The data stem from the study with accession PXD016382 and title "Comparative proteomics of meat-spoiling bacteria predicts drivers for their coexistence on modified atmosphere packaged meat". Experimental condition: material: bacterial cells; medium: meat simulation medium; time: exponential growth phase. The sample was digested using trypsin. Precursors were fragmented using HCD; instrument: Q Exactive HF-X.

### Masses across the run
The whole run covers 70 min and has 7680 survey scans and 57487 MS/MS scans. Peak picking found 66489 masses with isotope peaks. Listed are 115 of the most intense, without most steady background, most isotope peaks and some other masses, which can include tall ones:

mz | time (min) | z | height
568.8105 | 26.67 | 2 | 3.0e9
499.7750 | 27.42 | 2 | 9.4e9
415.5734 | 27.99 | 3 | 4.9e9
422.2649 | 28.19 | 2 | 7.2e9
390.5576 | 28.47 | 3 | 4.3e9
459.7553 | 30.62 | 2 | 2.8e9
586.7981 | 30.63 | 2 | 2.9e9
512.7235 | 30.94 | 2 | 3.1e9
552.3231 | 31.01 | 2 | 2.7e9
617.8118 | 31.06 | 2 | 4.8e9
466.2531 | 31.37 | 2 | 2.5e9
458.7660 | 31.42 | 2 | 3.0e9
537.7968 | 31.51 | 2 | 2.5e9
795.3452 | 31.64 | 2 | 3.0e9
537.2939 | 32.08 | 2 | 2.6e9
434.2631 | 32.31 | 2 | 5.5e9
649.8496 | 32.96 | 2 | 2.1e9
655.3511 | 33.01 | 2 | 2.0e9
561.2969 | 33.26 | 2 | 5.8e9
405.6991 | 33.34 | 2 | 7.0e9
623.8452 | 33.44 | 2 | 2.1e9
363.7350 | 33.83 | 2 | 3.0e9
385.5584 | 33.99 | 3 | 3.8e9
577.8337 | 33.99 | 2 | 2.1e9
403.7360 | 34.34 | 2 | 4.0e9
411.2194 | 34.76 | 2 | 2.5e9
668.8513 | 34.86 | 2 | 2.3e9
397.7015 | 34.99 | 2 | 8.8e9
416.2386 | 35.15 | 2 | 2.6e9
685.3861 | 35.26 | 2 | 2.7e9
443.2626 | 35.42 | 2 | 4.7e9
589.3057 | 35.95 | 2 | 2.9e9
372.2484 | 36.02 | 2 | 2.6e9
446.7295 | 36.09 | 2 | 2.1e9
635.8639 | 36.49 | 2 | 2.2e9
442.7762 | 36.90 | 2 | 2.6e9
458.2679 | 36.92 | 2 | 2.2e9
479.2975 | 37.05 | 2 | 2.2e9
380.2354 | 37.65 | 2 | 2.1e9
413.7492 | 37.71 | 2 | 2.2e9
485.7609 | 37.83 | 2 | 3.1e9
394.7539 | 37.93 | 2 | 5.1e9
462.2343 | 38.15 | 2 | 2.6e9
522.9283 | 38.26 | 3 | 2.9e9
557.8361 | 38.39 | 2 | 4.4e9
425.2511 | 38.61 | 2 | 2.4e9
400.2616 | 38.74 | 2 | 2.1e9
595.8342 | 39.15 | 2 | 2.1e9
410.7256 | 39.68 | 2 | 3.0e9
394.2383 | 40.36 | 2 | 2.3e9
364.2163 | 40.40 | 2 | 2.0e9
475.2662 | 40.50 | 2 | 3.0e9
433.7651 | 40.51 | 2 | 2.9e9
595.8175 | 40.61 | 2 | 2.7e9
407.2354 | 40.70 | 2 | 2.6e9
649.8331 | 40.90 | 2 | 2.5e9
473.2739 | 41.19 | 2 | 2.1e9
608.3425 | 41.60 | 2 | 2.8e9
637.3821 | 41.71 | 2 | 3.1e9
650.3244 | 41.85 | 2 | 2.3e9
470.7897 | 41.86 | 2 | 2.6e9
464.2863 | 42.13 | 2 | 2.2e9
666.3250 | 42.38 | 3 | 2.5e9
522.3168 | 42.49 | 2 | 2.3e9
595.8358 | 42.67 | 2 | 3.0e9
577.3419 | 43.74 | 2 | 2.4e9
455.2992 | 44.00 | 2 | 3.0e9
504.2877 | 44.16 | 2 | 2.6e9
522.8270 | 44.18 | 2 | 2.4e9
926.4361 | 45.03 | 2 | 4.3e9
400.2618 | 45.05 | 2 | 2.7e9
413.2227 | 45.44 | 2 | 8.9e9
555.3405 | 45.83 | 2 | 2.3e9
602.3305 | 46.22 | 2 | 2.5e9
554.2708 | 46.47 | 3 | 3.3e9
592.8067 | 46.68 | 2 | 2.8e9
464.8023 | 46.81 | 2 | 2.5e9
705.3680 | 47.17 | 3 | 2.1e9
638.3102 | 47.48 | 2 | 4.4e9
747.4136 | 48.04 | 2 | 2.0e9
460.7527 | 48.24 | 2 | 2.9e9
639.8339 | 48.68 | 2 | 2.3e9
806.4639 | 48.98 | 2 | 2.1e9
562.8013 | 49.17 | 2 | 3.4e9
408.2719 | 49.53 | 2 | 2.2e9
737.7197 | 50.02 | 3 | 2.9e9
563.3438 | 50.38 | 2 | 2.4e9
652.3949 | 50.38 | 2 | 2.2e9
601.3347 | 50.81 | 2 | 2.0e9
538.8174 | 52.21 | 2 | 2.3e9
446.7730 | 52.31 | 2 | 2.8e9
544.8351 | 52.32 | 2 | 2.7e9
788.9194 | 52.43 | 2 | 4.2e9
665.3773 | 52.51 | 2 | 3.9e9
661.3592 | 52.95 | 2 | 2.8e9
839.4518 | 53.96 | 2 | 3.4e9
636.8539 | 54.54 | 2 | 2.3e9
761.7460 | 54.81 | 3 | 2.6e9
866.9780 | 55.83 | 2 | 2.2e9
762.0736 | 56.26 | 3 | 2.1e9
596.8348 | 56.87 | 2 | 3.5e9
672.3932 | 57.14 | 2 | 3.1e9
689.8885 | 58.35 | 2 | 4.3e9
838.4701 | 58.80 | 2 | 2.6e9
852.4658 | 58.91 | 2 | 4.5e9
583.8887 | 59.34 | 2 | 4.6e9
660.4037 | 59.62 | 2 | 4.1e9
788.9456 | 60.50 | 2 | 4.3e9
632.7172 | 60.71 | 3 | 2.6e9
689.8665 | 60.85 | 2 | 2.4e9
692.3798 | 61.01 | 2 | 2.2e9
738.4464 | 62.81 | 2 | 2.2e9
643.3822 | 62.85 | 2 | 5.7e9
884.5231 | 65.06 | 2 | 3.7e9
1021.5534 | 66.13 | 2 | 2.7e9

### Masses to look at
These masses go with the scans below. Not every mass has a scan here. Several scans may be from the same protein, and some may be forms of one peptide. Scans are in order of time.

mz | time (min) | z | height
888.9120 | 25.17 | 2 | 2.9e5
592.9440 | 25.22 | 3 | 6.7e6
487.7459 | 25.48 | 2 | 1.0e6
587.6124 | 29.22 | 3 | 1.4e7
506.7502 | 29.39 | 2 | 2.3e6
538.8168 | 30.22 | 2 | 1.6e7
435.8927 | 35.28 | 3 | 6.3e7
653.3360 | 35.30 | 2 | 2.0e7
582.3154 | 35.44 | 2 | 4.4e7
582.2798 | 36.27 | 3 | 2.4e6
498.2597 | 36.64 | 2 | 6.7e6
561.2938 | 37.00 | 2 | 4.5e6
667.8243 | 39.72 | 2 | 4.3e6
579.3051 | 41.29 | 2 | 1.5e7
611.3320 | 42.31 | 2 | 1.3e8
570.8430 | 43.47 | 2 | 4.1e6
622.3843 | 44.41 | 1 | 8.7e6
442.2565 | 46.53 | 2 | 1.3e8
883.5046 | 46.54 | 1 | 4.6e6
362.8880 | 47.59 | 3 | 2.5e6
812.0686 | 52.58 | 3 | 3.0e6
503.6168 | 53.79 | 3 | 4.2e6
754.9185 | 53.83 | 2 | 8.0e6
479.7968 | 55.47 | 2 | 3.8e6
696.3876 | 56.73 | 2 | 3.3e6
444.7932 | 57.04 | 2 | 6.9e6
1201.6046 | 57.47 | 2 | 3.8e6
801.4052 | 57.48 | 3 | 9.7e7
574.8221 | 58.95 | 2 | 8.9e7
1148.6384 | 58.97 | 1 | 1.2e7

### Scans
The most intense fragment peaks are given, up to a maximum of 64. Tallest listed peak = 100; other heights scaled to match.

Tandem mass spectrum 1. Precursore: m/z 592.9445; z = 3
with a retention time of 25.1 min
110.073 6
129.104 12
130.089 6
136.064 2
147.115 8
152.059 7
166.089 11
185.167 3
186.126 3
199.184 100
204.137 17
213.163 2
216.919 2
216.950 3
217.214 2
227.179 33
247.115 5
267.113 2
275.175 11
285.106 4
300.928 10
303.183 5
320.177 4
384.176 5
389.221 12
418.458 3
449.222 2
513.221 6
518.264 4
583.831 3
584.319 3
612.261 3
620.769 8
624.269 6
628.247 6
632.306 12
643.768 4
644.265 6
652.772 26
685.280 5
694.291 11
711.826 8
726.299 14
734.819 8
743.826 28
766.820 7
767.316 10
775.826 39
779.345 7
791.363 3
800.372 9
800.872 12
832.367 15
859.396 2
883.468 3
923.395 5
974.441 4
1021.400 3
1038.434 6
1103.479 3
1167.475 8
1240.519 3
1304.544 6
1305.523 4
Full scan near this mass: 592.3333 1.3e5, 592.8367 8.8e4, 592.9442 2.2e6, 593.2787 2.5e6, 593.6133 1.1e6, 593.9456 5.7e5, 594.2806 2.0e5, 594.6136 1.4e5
Top hit: IIVM(+15.99)HEDGSM(+15.99)NENAGK
How sure: almost certain
From: Valine--tRNA ligase (valS, A0A291C1F8)
Fragment annotation: 110.073 imm H, 129.104 y1-18, 130.089 y1-17, 147.115 y1, 185.167 int(IV-28), 186.126 y2-18, 199.184 a2, 204.137 y2, 213.163 int(IV), 227.179 b2, 247.115 int(VM(+15.99)), 267.113 int(HE), 275.175 y3, 285.106 int(M(+15.99)H), 384.176 int(VM(+15.99)H), 389.221 y4, 513.221 int(VM(+15.99)HE), 518.264 y5, 620.769 y12-64(2+), 632.306 y6, 643.768 y12-18(2+), 644.265 y12-17(2+), 652.772 y12(2+), 743.826 y14-64(2+), 766.820 y14-18(2+), 767.316 y14-17(2+), 775.826 y14(2+), 779.345 y7, 800.372 y15-64(2+), 800.872 y15-64(2+) M+1, 832.367 y15(2+), 923.395 y9, 1021.400 y10-17, 1038.434 y10, 1103.479 y11-64, 1167.475 y11, 1304.544 y12

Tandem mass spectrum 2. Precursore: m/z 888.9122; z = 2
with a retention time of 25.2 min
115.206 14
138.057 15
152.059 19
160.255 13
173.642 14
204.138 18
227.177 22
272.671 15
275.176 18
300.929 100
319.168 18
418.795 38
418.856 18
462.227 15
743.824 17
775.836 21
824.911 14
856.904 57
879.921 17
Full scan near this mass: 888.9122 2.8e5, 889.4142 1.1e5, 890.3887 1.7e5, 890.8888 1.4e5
The same neutral mass as scan 1, at another charge and at about the same time. Recurring here: that scan's b2, y2 and y3.
Top hit: IIVM(+15.99)HEDGSM(+15.99)NENAGK
How sure: about even
From: Valine--tRNA ligase (valS, A0A291C1F8), if the peptide is right
Fragment annotation: 204.138 y2, 227.177 b2, 275.176 y3, 856.904 precursor-64(2+)

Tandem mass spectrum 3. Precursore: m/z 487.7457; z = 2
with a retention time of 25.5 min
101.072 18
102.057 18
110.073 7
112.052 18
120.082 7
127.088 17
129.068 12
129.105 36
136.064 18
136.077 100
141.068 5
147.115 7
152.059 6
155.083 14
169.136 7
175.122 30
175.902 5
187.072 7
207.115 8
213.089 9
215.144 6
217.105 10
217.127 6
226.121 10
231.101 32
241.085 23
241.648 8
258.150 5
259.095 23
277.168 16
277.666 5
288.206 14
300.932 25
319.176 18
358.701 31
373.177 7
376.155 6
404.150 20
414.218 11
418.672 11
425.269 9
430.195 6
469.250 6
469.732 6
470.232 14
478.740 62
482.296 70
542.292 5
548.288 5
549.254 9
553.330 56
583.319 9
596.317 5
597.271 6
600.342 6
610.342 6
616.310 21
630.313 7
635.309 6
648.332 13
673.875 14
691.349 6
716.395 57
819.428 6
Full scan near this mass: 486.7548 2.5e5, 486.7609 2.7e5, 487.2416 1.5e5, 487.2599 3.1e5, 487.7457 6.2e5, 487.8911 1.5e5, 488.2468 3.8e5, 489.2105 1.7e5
Top hit: EEYAGHIR
How sure: almost certain
From: Valine--tRNA ligase (valS, A0A291C1F8)
Fragment annotation: 101.072 int(AG-28), 102.057 a1, 110.073 imm H, 129.068 int(AG), 136.077 imm Y, 175.122 y1, 231.101 a2, 241.085 b2-18, 241.648 y4(2+), 259.095 b2, 277.168 y5(2+), 288.206 y2, 358.701 y6(2+), 404.150 b3-18, 414.218 y7-18(2+), 425.269 y3, 478.740 precursor-18(2+), 482.296 y4, 553.330 y5, 716.395 y6

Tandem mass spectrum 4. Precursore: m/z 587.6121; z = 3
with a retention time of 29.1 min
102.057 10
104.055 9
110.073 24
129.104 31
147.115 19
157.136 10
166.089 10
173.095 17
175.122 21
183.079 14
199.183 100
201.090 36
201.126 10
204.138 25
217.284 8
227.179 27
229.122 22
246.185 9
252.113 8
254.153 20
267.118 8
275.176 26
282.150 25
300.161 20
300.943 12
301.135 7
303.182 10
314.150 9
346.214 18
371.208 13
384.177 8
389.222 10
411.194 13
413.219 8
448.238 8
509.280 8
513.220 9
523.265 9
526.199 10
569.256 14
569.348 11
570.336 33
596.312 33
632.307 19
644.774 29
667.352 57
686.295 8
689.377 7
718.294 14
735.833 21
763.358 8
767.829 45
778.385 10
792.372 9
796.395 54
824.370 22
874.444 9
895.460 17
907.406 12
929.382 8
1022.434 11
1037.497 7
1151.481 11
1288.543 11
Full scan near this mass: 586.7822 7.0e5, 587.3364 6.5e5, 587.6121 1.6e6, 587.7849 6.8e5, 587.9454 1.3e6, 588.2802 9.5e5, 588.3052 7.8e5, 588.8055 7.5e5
Compared with scan 1, this peptide measures about 16.00 Da lighter. The peaks in common include that scan's b2, y1, y2, y3, y4 and y6. Shifted by that mass: that scan's y7 to 763.358, y9 to 907.406, y10 to 1022.434, y11 to 1151.481, y12 to 1288.543.
Top hit: IIVM(+15.99)HEDGSMNENAGK
How sure: almost certain
From: Valine--tRNA ligase (valS, A0A291C1F8)
Fragment annotation: 102.057 imm E, 104.055 imm M, 110.073 imm H, 129.104 y1-18, 147.115 y1, 199.183 a2, 204.138 y2, 227.179 b2, 275.176 y3, 371.208 y4-18, 384.177 int(VM(+15.99)H), 389.222 y4, 513.220 int(VM(+15.99)HE), 632.307 y6, 644.774 y12(2+), 686.295 y13-64(2+), 718.294 y13(2+), 735.833 y14-64(2+), 763.358 y7, 767.829 y14(2+), 792.372 y15-64(2+), 824.370 y15(2+), 907.406 y9, 1022.434 y10, 1151.481 y11, 1288.543 y12

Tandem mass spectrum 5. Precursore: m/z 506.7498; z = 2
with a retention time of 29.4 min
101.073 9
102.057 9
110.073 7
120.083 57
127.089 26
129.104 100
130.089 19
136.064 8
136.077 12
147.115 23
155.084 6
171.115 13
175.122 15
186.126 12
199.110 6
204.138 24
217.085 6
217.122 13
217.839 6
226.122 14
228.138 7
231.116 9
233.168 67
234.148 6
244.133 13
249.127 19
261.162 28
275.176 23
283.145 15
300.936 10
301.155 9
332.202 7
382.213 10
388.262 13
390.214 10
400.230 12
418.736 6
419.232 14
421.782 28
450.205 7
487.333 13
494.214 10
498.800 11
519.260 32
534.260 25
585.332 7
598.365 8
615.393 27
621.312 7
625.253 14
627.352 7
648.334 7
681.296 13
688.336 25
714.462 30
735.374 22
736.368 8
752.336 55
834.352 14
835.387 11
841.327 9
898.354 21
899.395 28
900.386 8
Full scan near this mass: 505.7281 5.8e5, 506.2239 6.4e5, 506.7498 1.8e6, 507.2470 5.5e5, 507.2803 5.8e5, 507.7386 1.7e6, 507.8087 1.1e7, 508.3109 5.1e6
Top hit: IFAM(+15.99)N(+0.98)GTNK
How sure: highly likely
Not ruled out: IFAM(+15.99)NGTN(+0.98)K [less likely]
From: MmcQ/YjbR family DNA-binding protein (CNY62_05000, A0A1D2K3R9)
Fragment annotation, taking the likeliest candidate: 120.083 imm F, 129.104 y1-18, 130.089 y1-17, 147.115 y1, 233.168 a2, 244.133 y2-17, 261.162 b2, 332.202 b3, 419.232 y4, 450.205 y8(2+), 534.260 y5, 681.296 y6, 688.336 y7-64, 752.336 b7, 899.395 y8

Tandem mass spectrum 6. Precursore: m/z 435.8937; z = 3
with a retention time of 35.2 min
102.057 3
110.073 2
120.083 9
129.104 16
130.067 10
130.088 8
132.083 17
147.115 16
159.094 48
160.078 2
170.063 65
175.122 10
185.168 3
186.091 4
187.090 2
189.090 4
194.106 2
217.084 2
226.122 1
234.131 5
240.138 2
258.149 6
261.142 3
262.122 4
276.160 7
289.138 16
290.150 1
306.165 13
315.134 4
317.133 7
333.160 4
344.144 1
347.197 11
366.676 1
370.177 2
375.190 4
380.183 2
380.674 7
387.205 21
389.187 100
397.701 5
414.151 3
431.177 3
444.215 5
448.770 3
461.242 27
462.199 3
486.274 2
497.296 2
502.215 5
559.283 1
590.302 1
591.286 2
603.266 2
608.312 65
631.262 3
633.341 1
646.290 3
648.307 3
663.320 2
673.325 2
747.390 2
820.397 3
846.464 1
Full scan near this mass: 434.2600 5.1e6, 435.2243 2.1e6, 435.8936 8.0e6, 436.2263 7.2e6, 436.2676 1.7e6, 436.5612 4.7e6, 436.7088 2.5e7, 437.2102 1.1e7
Top hit: SEDKVNFVPDR
How sure: highly likely
From: Valine--tRNA ligase (valS, A0A291C1F8)
Fragment annotation: 102.057 imm E, 120.083 imm F, 175.122 y1, 189.090 a2, 194.106 y3(2+), 217.084 b2, 290.150 y2, 370.177 y3-17, 387.205 y3, 486.274 y4, 559.283 b5, 633.341 y5, 673.325 b6, 747.390 y6, 820.397 b7, 846.464 y7

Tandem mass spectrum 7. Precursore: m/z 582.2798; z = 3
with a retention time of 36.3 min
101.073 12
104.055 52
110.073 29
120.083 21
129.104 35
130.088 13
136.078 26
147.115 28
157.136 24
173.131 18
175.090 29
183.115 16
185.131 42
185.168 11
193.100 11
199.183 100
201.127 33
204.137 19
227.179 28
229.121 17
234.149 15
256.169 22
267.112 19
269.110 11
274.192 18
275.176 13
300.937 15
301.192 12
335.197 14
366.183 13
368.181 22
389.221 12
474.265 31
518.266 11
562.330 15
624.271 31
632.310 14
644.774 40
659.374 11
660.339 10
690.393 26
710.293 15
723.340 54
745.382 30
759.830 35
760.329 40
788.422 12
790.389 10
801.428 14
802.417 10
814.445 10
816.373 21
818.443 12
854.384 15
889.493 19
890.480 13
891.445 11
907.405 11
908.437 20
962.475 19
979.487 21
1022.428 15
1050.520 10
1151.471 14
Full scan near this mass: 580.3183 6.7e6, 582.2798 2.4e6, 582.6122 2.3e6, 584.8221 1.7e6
Relative to scan 4, this peptide measures about 16.00 Da lighter. Recurring here: that scan's y2, y3, y4, y6, y9, y10, y11 and y12(2+). Moved by the same mass, divided by the ion's charge: that scan's y13(2+) to 710.293, y14(2+) to 759.830, y15(2+) to 816.373.
Top hit: IIVMHEDGSMNENAGK
How sure: almost certain
From: Valine--tRNA ligase (valS, A0A291C1F8)
Fragment annotation: 104.055 imm M, 110.073 imm H, 129.104 y1-18, 130.088 y1-17, 147.115 y1, 199.183 a2, 204.137 y2, 227.179 b2, 275.176 y3, 368.181 int(VMH), 389.221 y4, 518.266 y5, 632.310 y6, 644.774 y12(2+), 710.293 y13(2+), 759.830 y14(2+), 760.329 y14(2+) M+1, 816.373 y15(2+), 907.405 y9, 1022.428 y10, 1151.471 y11
Likely interfering peptide: EHVEEVMAQQNLTSK (3+), giving 234.149 y2, 267.112 b2, 335.197 y3, 366.183 b3, 562.330 y5, 624.271 b5, 690.393 y6, 723.340 b6, 854.384 b7, 889.493 y8

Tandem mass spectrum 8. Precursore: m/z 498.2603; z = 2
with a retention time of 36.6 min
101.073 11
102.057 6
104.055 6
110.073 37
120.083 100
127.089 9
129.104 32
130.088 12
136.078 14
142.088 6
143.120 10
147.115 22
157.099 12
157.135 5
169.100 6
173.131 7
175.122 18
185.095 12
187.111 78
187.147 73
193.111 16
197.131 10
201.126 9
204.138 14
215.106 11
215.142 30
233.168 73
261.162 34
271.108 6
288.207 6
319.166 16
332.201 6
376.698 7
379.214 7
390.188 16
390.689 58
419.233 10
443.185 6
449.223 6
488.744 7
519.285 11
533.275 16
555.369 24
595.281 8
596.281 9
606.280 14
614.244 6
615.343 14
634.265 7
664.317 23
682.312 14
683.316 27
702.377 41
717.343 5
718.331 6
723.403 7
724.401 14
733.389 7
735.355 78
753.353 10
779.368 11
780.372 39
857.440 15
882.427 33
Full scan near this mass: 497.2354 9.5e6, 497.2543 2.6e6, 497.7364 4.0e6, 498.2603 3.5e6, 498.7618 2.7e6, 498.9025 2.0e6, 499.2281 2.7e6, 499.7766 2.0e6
Against scan 5, this peptide measures about 16.98 Da lighter. Shared peaks include that scan's b2, b3, y1 and y4. Shifted by that mass: scan 5's b7 to 735.355, y6 to 664.317, y8 to 882.427.
Top hit: IFAMNGTNK
How sure: almost certain
From: MmcQ/YjbR family DNA-binding protein (CNY62_05000, A0A1D2K3R9)
Fragment annotation: 104.055 imm M, 120.083 imm F, 129.104 y1-18, 130.088 y1-17, 147.115 y1, 233.168 a2, 261.162 b2, 332.201 b3, 419.233 y4, 533.275 y5, 664.317 y6, 717.343 b7-18, 718.331 b7-17, 735.355 b7, 882.427 y8

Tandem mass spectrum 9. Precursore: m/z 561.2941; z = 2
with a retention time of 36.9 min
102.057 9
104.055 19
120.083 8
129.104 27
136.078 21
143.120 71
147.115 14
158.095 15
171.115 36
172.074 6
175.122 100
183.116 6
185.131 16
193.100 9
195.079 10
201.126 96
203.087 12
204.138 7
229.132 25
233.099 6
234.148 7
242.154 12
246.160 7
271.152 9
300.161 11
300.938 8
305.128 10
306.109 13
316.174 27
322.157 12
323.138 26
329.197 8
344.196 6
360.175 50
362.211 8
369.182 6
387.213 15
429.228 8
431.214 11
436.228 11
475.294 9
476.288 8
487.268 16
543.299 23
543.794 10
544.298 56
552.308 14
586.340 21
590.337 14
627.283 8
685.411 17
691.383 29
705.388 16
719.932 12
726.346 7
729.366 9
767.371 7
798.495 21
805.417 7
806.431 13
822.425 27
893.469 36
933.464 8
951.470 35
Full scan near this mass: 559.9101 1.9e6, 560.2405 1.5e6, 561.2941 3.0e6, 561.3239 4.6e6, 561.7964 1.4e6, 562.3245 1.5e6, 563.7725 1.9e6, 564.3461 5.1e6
Top hit: GIEMTNSTIR
How sure: almost certain
From: Antitermination protein BlgG (CNY62_04790, A0A1D2KK67)
Fragment annotation: 102.057 imm E, 104.055 imm M, 143.120 a2, 158.095 y1-17, 171.115 b2, 175.122 y1, 300.161 b3, 476.288 y4, 590.337 y5, 691.383 y6, 822.425 y7, 933.464 y8-18, 951.470 y8

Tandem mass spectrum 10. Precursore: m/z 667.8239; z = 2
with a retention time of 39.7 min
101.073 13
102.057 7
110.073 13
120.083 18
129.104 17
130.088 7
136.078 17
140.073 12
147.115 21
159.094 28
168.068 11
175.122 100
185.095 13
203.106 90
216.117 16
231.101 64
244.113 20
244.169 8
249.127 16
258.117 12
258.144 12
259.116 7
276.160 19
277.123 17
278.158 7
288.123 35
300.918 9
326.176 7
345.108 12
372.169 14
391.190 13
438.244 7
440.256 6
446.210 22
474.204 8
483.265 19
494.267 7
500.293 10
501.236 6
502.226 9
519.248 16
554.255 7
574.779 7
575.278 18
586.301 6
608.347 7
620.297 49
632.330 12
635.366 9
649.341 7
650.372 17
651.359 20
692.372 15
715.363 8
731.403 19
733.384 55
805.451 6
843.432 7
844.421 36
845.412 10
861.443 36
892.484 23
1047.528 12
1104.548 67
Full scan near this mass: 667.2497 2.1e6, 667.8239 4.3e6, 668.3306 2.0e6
Top hit: TEGWQLTQDEK
How sure: almost certain
From: Antitermination protein BlgG (CNY62_04790, A0A1D2KK67)
Fragment annotation: 101.073 imm Q, 102.057 imm E, 129.104 y1-18, 130.088 y1-17, 147.115 y1, 159.094 imm W, 203.106 a2, 216.117 int(GW-28), 231.101 b2, 244.113 int(GW), 276.160 y2, 288.123 b3, 372.169 int(GWQ), 391.190 y3, 446.210 a4, 474.204 b4, 501.236 y4-18, 502.226 y4-17, 519.248 y4, 620.297 y5, 733.384 y6, 843.432 y7-18, 844.421 y7-17, 861.443 y7, 1047.528 y8, 1104.548 y9

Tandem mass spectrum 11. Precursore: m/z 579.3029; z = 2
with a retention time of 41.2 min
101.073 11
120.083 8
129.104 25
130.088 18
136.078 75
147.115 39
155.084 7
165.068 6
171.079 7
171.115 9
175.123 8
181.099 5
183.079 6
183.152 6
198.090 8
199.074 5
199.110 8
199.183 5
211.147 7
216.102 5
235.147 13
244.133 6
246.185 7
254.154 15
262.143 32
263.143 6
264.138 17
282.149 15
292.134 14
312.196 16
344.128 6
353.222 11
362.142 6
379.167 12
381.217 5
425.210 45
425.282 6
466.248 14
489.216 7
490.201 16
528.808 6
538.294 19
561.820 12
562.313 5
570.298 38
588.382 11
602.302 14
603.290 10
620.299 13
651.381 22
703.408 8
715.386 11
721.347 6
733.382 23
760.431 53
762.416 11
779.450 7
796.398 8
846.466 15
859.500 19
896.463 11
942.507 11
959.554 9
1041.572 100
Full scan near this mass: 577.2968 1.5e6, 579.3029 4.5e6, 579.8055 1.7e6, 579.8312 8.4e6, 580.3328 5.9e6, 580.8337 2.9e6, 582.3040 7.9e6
Top hit: QSYQLIYDK
How sure: almost certain
From: MmcQ/YjbR family DNA-binding protein (CNY62_05000, A0A1D2K3R9)
Fragment annotation: 101.073 a1, 129.104 y1-18, 130.088 y1-17, 136.078 imm Y, 147.115 y1, 198.090 b2-18, 199.074 b2-17, 216.102 b2, 244.133 y2-18, 262.143 y2, 264.138 int(YQ-28), 292.134 int(YQ), 362.142 b3-17, 379.167 b3, 381.217 y6-18(2+), 425.210 y3, 489.216 b4-18, 490.201 b4-17, 538.294 y4, 570.298 precursor-18(2+), 602.302 b5-18, 603.290 b5-17, 651.381 y5, 715.386 b6-18, 762.416 y6-17, 896.463 b7, 942.507 y7
Likely interfering peptide: TPLIISGEAEK (2+), giving 199.110 b2, 312.196 b3, 425.282 b4, 620.299 y6, 733.382 y7, 846.466 y8, 959.554 y9

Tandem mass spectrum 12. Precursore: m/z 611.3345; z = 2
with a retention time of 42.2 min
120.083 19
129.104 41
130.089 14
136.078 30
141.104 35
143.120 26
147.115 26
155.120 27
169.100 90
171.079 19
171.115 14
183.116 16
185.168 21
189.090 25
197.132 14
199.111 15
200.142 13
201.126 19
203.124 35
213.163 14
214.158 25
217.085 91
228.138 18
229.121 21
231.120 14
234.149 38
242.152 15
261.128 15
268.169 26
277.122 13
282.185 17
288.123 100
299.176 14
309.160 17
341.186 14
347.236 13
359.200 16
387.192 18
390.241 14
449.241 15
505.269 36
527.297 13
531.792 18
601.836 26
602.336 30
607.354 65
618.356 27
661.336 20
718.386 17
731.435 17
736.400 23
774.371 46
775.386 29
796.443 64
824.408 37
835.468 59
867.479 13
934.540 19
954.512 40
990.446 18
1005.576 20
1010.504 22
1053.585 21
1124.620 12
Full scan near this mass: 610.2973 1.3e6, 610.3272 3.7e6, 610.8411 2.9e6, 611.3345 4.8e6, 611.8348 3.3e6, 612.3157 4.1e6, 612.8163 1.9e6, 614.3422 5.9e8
Top hit: TDAVVEPYLSK
How sure: highly likely
From: Valine--tRNA ligase (valS, A0A291C1F8)
Fragment annotation: 129.104 y1-18, 130.089 y1-17, 136.078 imm Y, 147.115 y1, 189.090 a2, 217.085 b2, 234.149 y2, 288.123 b3, 347.236 y3, 359.200 a4, 387.192 b4, 607.354 y5, 718.386 y6-18, 736.400 y6, 835.468 y7, 934.540 y8, 1005.576 y9

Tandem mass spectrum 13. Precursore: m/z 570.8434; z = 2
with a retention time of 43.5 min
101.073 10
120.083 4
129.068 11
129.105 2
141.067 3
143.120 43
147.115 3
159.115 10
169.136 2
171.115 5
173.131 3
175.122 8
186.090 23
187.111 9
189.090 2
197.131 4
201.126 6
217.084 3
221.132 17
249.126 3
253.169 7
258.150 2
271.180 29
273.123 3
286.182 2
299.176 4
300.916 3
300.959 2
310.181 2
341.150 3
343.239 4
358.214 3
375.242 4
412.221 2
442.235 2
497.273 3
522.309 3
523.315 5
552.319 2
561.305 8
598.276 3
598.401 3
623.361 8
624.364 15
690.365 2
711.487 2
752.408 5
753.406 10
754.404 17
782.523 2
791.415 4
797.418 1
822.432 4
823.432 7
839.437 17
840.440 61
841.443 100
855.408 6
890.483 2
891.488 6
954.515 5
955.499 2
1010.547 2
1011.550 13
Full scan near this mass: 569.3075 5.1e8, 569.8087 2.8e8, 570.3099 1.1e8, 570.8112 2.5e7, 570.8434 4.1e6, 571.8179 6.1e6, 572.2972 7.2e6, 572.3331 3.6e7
Top hit: ETGAAIVGVPVK
How sure: more likely than not
From: 2-C-methyl-D-erythritol 4-phosphate cytidylyltransferase (ispD, A0A2X0S7J0), if the peptide is right
Fragment annotation: 129.105 y1-18, 147.115 y1, 341.150 b4-18, 343.239 y3, 598.401 y6, 711.487 y7, 782.523 y8
Likely interfering peptide: GAGISETFTVR (2+), giving 129.068 b2, 175.122 y1, 186.090 b3, 299.176 b4, 375.242 y3, 522.309 y4, 623.361 y5, 752.408 y6, 839.437 y7

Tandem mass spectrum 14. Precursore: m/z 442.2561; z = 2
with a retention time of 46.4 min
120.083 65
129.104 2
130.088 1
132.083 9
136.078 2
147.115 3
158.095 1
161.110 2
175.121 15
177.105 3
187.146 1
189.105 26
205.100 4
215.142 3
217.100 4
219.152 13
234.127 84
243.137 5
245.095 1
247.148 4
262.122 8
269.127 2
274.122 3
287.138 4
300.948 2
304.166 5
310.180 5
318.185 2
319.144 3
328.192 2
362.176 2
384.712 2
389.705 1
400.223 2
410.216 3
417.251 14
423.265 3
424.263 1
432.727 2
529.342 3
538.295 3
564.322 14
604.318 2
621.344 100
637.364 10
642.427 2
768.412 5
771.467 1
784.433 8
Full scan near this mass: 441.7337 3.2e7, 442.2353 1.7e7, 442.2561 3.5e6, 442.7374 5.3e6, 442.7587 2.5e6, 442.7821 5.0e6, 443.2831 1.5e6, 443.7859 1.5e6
Top hit: VFVDLYK
How sure: almost certain
From: Valine--tRNA ligase (valS, A0A291C1F8)
Fragment annotation: 120.083 imm F, 129.104 y1-18, 130.088 y1-17, 136.078 imm Y, 147.115 y1, 219.152 a2, 247.148 b2, 310.180 y2, 328.192 int(VDL), 362.176 int(FVD), 423.265 y3, 538.295 y4, 637.364 y5, 784.433 y6

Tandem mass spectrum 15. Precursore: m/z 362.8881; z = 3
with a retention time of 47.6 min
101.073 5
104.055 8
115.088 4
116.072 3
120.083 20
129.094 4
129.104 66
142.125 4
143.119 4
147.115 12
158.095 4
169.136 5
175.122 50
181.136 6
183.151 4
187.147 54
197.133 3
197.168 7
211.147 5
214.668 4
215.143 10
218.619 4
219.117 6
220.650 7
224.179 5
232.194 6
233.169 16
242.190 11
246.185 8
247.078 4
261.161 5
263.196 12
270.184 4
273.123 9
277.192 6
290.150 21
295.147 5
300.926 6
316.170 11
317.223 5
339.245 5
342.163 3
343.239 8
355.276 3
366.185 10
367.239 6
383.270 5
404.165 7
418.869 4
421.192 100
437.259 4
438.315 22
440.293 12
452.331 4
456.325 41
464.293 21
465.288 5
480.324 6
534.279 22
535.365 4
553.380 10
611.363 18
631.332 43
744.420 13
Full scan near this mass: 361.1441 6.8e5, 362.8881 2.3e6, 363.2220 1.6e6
Top hit: TIKLPLMDR
How sure: almost certain
From: Valine--tRNA ligase (valS, A0A291C1F8)
Fragment annotation: 104.055 imm M, 158.095 y1-17, 175.122 y1, 183.151 int(LP-28), 187.147 a2, 197.133 b2-18, 211.147 int(LP), 215.143 b2, 242.190 int(IK), 247.078 int(MD), 273.123 y2-17, 277.192 b5(2+), 290.150 y2, 316.170 y5(2+), 339.245 int(KLP), 343.239 b3, 355.276 int(IKL), 404.165 y3-17, 421.192 y3, 438.315 b4-18, 452.331 int(IKLP), 456.325 b4, 534.279 y4, 535.365 b5-18, 553.380 b5, 631.332 y5, 744.420 y6

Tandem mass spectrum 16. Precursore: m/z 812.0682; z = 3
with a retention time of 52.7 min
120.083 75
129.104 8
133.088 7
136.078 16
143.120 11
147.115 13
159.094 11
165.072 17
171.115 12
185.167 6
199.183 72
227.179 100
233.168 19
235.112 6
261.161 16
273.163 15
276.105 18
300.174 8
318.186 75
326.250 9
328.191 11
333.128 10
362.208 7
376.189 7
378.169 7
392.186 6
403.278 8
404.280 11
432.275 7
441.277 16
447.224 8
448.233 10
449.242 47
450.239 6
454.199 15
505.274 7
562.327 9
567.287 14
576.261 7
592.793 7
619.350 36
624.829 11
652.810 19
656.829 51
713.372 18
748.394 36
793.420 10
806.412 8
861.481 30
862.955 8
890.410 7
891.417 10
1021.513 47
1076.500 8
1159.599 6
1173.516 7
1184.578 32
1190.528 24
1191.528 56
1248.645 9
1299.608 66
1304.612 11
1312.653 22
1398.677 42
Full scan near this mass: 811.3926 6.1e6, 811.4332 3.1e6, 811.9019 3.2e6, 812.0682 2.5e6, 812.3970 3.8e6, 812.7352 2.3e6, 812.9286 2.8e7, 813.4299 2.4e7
Top hit: M(+15.99)QGYDVLWLPGM(+15.99)DHAGIATQAK
How sure: highly likely
From: Valine--tRNA ligase (valS, A0A291C1F8)
Fragment annotation: 129.104 y1-18, 136.078 imm Y, 147.115 y1, 159.094 imm W, 276.105 b2, 333.128 b3, 624.829 y13-64(2+), 656.829 y13(2+), 713.372 y14(2+), 806.412 y15(2+), 862.955 y16(2+), 1248.645 y13-64, 1312.653 y13
Likely interfering peptide: LLVDYC(+57.02)IEGISNTK (2+), giving 227.179 b2, 326.250 b3, 362.208 y3, 441.277 b4, 449.242 y4, 562.327 y5, 619.350 y6, 748.394 y7, 861.481 y8, 1021.513 y9, 1184.578 y10, 1299.608 y11, 1398.677 y12

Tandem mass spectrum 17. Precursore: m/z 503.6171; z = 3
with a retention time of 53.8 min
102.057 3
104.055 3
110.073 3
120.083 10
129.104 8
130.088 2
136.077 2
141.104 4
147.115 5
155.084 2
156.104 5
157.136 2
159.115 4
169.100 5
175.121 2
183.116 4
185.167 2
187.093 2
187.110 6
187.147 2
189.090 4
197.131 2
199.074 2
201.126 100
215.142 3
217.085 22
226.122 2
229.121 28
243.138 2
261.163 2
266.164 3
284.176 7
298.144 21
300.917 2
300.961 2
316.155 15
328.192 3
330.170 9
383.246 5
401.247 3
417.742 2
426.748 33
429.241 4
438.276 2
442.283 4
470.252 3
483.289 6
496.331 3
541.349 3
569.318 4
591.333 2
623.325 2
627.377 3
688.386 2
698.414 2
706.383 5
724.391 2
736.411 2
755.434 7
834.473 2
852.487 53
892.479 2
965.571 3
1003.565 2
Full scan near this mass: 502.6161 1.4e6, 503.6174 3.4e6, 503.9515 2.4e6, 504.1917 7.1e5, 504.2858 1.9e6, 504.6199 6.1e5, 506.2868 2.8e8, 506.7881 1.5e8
Top hit: DIVSELPGAMIVHK
How sure: almost certain
From: MmcQ/YjbR family DNA-binding protein (CNY62_05000, A0A1D2K3R9)
Fragment annotation: 102.057 imm E, 104.055 imm M, 110.073 imm H, 129.104 y1-18, 130.088 y1-17, 147.115 y1, 155.084 int(PG), 159.115 int(VS-28), 169.100 int(VS-18), 187.110 int(VS), 189.090 int(SE-28), 199.074 int(SE-18), 201.126 a2, 215.142 int(EL-28), 217.085 int(SE), 226.122 int(PGA), 229.121 b2, 243.138 int(EL), 266.164 y2-18, 284.176 y2, 298.144 int(VSE-18), 316.155 int(VSE), 328.192 b3, 330.170 int(SEL), 383.246 y3, 426.748 y8(2+), 429.241 int(IVSE), 470.252 int(PGAMI), 483.289 y9(2+), 496.331 y4, 569.318 int(PGAMIV), 591.333 y11(2+), 627.377 y5, 698.414 y6, 755.434 y7, 852.487 y8, 965.571 y9

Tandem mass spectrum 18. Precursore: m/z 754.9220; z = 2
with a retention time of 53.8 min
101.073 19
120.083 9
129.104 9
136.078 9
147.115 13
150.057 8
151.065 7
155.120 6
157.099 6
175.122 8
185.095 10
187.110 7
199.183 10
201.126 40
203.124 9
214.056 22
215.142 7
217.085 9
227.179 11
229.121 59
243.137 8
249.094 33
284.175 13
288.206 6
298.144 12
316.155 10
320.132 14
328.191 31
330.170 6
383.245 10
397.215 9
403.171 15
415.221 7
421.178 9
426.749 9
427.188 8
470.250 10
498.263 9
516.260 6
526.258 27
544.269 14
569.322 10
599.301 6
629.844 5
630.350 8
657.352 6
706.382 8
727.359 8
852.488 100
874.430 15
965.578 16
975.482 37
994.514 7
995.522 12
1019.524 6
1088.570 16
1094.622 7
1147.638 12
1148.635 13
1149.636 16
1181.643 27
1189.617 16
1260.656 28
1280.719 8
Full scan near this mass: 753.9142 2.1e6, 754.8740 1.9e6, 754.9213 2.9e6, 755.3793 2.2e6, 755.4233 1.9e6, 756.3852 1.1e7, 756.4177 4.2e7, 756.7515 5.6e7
The same neutral mass as scan 17, in a different charge state and at about the same time. Recurring here: scan 17's b2, b3, y1, y2, y3, y8, y8(2+) and y9.
Top hit: DIVSELPGAMIVHK
How sure: almost certain
From: MmcQ/YjbR family DNA-binding protein (CNY62_05000, A0A1D2K3R9)
Fragment annotation: 129.104 y1-18, 147.115 y1, 187.110 int(VS), 201.126 a2, 215.142 int(EL-28), 217.085 int(SE), 229.121 b2, 243.137 int(EL), 284.175 y2, 298.144 int(VSE-18), 316.155 int(VSE), 328.191 b3, 330.170 int(SEL), 383.245 y3, 397.215 b4-18, 415.221 b4, 426.749 y8(2+), 470.250 int(PGAMI), 526.258 b5-18, 544.269 b5, 569.322 int(PGAMIV), 657.352 b6, 852.488 y8, 965.578 y9, 1094.622 y10, 1181.643 y11, 1280.719 y12
Likely interfering peptide: TM(+15.99)ATITFQNYFR (2+), giving 175.122 y1, 249.094 b2, 320.132 b3, 421.178 b4, 599.301 y4, 727.359 y5, 874.430 y6, 975.482 y7, 1088.570 y8, 1189.617 y9, 1260.656 y10

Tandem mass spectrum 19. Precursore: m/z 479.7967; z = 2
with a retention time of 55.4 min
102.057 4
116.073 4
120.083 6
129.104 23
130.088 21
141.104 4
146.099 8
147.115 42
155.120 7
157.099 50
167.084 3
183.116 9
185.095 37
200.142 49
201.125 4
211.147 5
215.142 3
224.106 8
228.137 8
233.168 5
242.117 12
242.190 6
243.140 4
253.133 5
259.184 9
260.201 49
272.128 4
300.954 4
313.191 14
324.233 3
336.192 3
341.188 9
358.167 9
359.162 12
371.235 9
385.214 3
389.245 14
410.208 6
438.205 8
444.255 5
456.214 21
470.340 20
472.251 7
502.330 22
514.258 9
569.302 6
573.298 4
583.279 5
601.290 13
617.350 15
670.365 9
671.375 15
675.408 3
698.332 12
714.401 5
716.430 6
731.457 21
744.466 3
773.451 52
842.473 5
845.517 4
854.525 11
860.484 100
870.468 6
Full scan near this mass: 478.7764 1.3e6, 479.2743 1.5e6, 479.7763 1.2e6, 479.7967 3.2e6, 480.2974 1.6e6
Top hit: NINFPLLK
How sure: highly likely
From: Putative phosphatidylglycerol lysyltransferase (BTBSAS_260009, A0A1D2JS79)
Fragment annotation: 120.083 imm F, 129.104 y1-18, 130.088 y1-17, 147.115 y1, 200.142 a2, 228.137 b2, 242.190 y2-18, 260.201 y2, 324.233 int(PLL), 470.340 y4, 731.457 y6

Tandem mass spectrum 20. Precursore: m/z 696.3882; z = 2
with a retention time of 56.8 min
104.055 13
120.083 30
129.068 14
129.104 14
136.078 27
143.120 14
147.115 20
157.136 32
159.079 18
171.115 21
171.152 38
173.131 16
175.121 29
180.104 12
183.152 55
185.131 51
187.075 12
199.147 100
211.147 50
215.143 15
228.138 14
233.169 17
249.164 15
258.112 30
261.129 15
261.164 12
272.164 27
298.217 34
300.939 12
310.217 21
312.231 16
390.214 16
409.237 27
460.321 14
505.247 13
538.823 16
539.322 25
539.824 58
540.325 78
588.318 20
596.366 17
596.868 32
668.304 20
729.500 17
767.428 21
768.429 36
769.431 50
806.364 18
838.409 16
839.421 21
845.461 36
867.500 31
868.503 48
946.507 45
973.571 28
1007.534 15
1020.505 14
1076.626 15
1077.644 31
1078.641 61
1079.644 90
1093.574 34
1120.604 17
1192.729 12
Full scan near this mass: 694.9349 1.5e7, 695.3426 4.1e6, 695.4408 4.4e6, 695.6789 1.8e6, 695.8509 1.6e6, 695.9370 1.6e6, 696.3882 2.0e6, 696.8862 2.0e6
Top hit: SALM(+15.99)DEGVISLLK
How sure: highly likely
From: Antitermination protein BlgG (CNY62_04790, A0A1D2KK67)
Fragment annotation: 104.055 imm M, 129.104 y1-18, 147.115 y1, 159.079 b2, 272.164 b3, 460.321 y4, 729.500 y7, 973.571 y9, 1120.604 y10
Likely interfering peptide: ALLFTGSIADNLR (2+), giving 175.121 y1, 185.131 b2, 298.217 b3, 588.318 y5, 845.461 y8, 946.507 y9, 1093.574 y10

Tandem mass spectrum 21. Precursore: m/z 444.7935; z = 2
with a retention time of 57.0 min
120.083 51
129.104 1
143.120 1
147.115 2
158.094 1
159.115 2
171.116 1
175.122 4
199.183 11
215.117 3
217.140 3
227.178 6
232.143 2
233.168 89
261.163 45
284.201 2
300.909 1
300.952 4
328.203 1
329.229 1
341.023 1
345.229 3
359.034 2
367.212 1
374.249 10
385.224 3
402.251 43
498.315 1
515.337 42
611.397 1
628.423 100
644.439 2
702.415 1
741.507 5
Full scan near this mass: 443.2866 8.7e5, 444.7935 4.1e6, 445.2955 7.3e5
Top hit: FILIGLGR
How sure: almost certain
From: Putative phosphatidylglycerol lysyltransferase (BTBSAS_260009, A0A1D2JS79)
Fragment annotation: 120.083 imm F, 143.120 int(IG-28), 158.094 y1-17, 171.116 int(IG), 175.122 y1, 199.183 int(IL-28), 215.117 y2-17, 227.178 int(IL), 232.143 y2, 233.168 a2, 261.163 b2, 284.201 int(LIG), 328.203 y3-17, 345.229 y3, 374.249 b3, 385.224 y4-17, 402.251 y4, 498.315 y5-17, 515.337 y5, 611.397 y6-17, 628.423 y6, 741.507 y7

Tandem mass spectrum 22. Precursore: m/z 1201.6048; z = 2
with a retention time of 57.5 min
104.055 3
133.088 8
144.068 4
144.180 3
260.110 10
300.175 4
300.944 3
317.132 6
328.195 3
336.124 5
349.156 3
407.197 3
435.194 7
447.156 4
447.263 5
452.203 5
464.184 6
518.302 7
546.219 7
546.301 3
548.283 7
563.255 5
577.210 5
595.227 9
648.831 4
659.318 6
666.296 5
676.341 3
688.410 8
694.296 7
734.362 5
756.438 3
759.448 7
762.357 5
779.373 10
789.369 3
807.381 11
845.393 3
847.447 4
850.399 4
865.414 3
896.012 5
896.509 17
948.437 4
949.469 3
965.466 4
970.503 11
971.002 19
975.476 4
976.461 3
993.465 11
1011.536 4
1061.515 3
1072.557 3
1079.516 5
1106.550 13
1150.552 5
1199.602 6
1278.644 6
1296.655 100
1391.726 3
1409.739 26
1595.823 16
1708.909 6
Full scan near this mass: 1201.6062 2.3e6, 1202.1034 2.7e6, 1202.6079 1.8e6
Top hit: MQGYDVLWLPGMDHAGIATQAK
How sure: almost certain
From: Valine--tRNA ligase (valS, A0A291C1F8)
Fragment annotation: 104.055 imm M, 260.110 b2, 300.175 int(LW), 317.132 b3, 336.124 int(GYD), 349.156 int(QGY), 435.194 int(GYDV), 447.263 y4, 464.184 int(QGYD), 518.302 y5, 595.227 b5, 648.831 y13(2+), 688.410 y7, 694.296 b6, 759.448 y8, 789.369 b7-18, 807.381 b7, 896.509 y9, 965.466 a8, 993.465 b8, 1011.536 y10, 1106.550 b9, 1199.602 y12, 1278.644 y13-18, 1296.655 y13, 1391.726 y14-18, 1409.739 y14, 1595.823 y15, 1708.909 y16

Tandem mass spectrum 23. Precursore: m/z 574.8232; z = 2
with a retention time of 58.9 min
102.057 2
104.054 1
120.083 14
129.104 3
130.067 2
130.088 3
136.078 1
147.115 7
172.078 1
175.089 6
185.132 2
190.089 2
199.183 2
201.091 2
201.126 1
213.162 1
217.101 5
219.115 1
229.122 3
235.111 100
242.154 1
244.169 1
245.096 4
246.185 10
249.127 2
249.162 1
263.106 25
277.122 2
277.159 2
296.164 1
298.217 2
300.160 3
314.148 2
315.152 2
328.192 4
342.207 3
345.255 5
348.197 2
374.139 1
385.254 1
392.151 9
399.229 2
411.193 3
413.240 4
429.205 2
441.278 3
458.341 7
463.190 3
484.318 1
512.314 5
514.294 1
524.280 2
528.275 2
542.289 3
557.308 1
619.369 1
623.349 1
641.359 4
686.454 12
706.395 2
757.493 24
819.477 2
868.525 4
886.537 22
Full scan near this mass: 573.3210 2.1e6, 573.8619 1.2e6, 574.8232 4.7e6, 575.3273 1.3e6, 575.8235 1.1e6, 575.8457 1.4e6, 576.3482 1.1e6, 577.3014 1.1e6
Top hit: DFEALDLVVK
How sure: almost certain
From: Valine--tRNA ligase (valS, A0A291C1F8)
Fragment annotation: 102.057 imm E, 120.083 imm F, 129.104 y1-18, 130.088 y1-17, 147.115 y1, 185.132 int(AL), 201.091 int(EA), 201.126 int(LD-28), 213.162 int(LV), 229.122 int(LD), 235.111 a2, 245.096 b2-18, 246.185 y2, 249.127 int(FE-28), 263.106 b2, 277.122 int(FE), 300.160 int(ALD), 328.192 int(DLV), 342.207 int(LDL), 345.255 y3, 374.139 b3-18, 392.151 b3, 429.205 int(EALD), 441.278 int(LDLV), 458.341 y4, 463.190 b4, 686.454 y6, 757.493 y7, 868.525 y8-18, 886.537 y8

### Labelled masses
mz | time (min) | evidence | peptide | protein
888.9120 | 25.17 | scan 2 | IIVM(+15.99)HEDGSM(+15.99)NENAGK (uncertain) | valS, if the peptide is right
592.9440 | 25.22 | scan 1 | IIVM(+15.99)HEDGSM(+15.99)NENAGK | valS
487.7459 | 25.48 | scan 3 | EEYAGHIR | valS
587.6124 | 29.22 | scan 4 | IIVM(+15.99)HEDGSMNENAGK | valS
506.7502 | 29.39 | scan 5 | IFAM(+15.99)N(+0.98)GTNK (site uncertain) | MmcQ/YjbR family DNA-binding protein (A0A1D2K3R9)
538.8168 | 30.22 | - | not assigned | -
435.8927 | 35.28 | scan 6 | SEDKVNFVPDR | valS
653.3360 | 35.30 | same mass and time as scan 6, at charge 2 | SEDKVNFVPDR | valS
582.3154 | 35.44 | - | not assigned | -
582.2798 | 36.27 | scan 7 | IIVMHEDGSMNENAGK | valS
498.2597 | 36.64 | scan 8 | IFAMNGTNK | MmcQ/YjbR family DNA-binding protein (A0A1D2K3R9)
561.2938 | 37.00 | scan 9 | GIEMTNSTIR | Antitermination protein BlgG (A0A1D2KK67)
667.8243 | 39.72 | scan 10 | TEGWQLTQDEK | Antitermination protein BlgG (A0A1D2KK67)
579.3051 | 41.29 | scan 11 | QSYQLIYDK | MmcQ/YjbR family DNA-binding protein (A0A1D2K3R9)
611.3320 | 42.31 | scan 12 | TDAVVEPYLSK | valS
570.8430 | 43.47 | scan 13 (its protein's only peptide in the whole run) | ETGAAIVGVPVK (uncertain) | ispD, if the peptide is right (rests on one peptide)
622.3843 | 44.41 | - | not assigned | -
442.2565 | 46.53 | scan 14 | VFVDLYK | valS
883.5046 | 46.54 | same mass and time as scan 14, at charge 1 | VFVDLYK | valS
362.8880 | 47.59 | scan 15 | TIKLPLMDR | valS
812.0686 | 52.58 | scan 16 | M(+15.99)QGYDVLWLPGM(+15.99)DHAGIATQAK | valS
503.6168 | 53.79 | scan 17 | DIVSELPGAMIVHK | MmcQ/YjbR family DNA-binding protein (A0A1D2K3R9)
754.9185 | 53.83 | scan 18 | DIVSELPGAMIVHK | MmcQ/YjbR family DNA-binding protein (A0A1D2K3R9)
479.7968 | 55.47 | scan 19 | NINFPLLK | Putative phosphatidylglycerol lysyltransferase (A0A1D2JS79)
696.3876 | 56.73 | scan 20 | SALM(+15.99)DEGVISLLK | Antitermination protein BlgG (A0A1D2KK67)
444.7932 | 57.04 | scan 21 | FILIGLGR | Putative phosphatidylglycerol lysyltransferase (A0A1D2JS79)
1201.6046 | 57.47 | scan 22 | MQGYDVLWLPGMDHAGIATQAK | valS
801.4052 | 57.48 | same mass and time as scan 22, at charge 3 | MQGYDVLWLPGMDHAGIATQAK | valS
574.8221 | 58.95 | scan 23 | DFEALDLVVK | valS
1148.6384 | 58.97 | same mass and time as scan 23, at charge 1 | DFEALDLVVK | valS

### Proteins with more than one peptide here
- Scans 1, 3, 4, 6, 7, 12, 14, 15, 16, 22 and 23: 8 peptides of Valine--tRNA ligase (valS, A0A291C1F8). These scans cover residues 75-96, 125-132, 162-168, 249-257, 298-313, 329-338, 352-362 and 381-391 of its 879 residues. Scan 2 may belong here too.
- Scans 5, 8, 11, 17 and 18: 3 peptides of MmcQ/YjbR family DNA-binding protein (CNY62_05000, A0A1D2K3R9). These scans cover residues 10-23, 37-45 and 102-110 of its 122 residues.
- Scans 9, 10 and 20: 3 peptides of Antitermination protein BlgG (CNY62_04790, A0A1D2KK67). These scans cover residues 54-66, 112-121 and 258-268 of its 284 residues.
- Scans 19 and 21: 2 peptides of Putative phosphatidylglycerol lysyltransferase (BTBSAS_260009, A0A1D2JS79). These scans cover residues 41-48 and 378-385 of its 875 residues.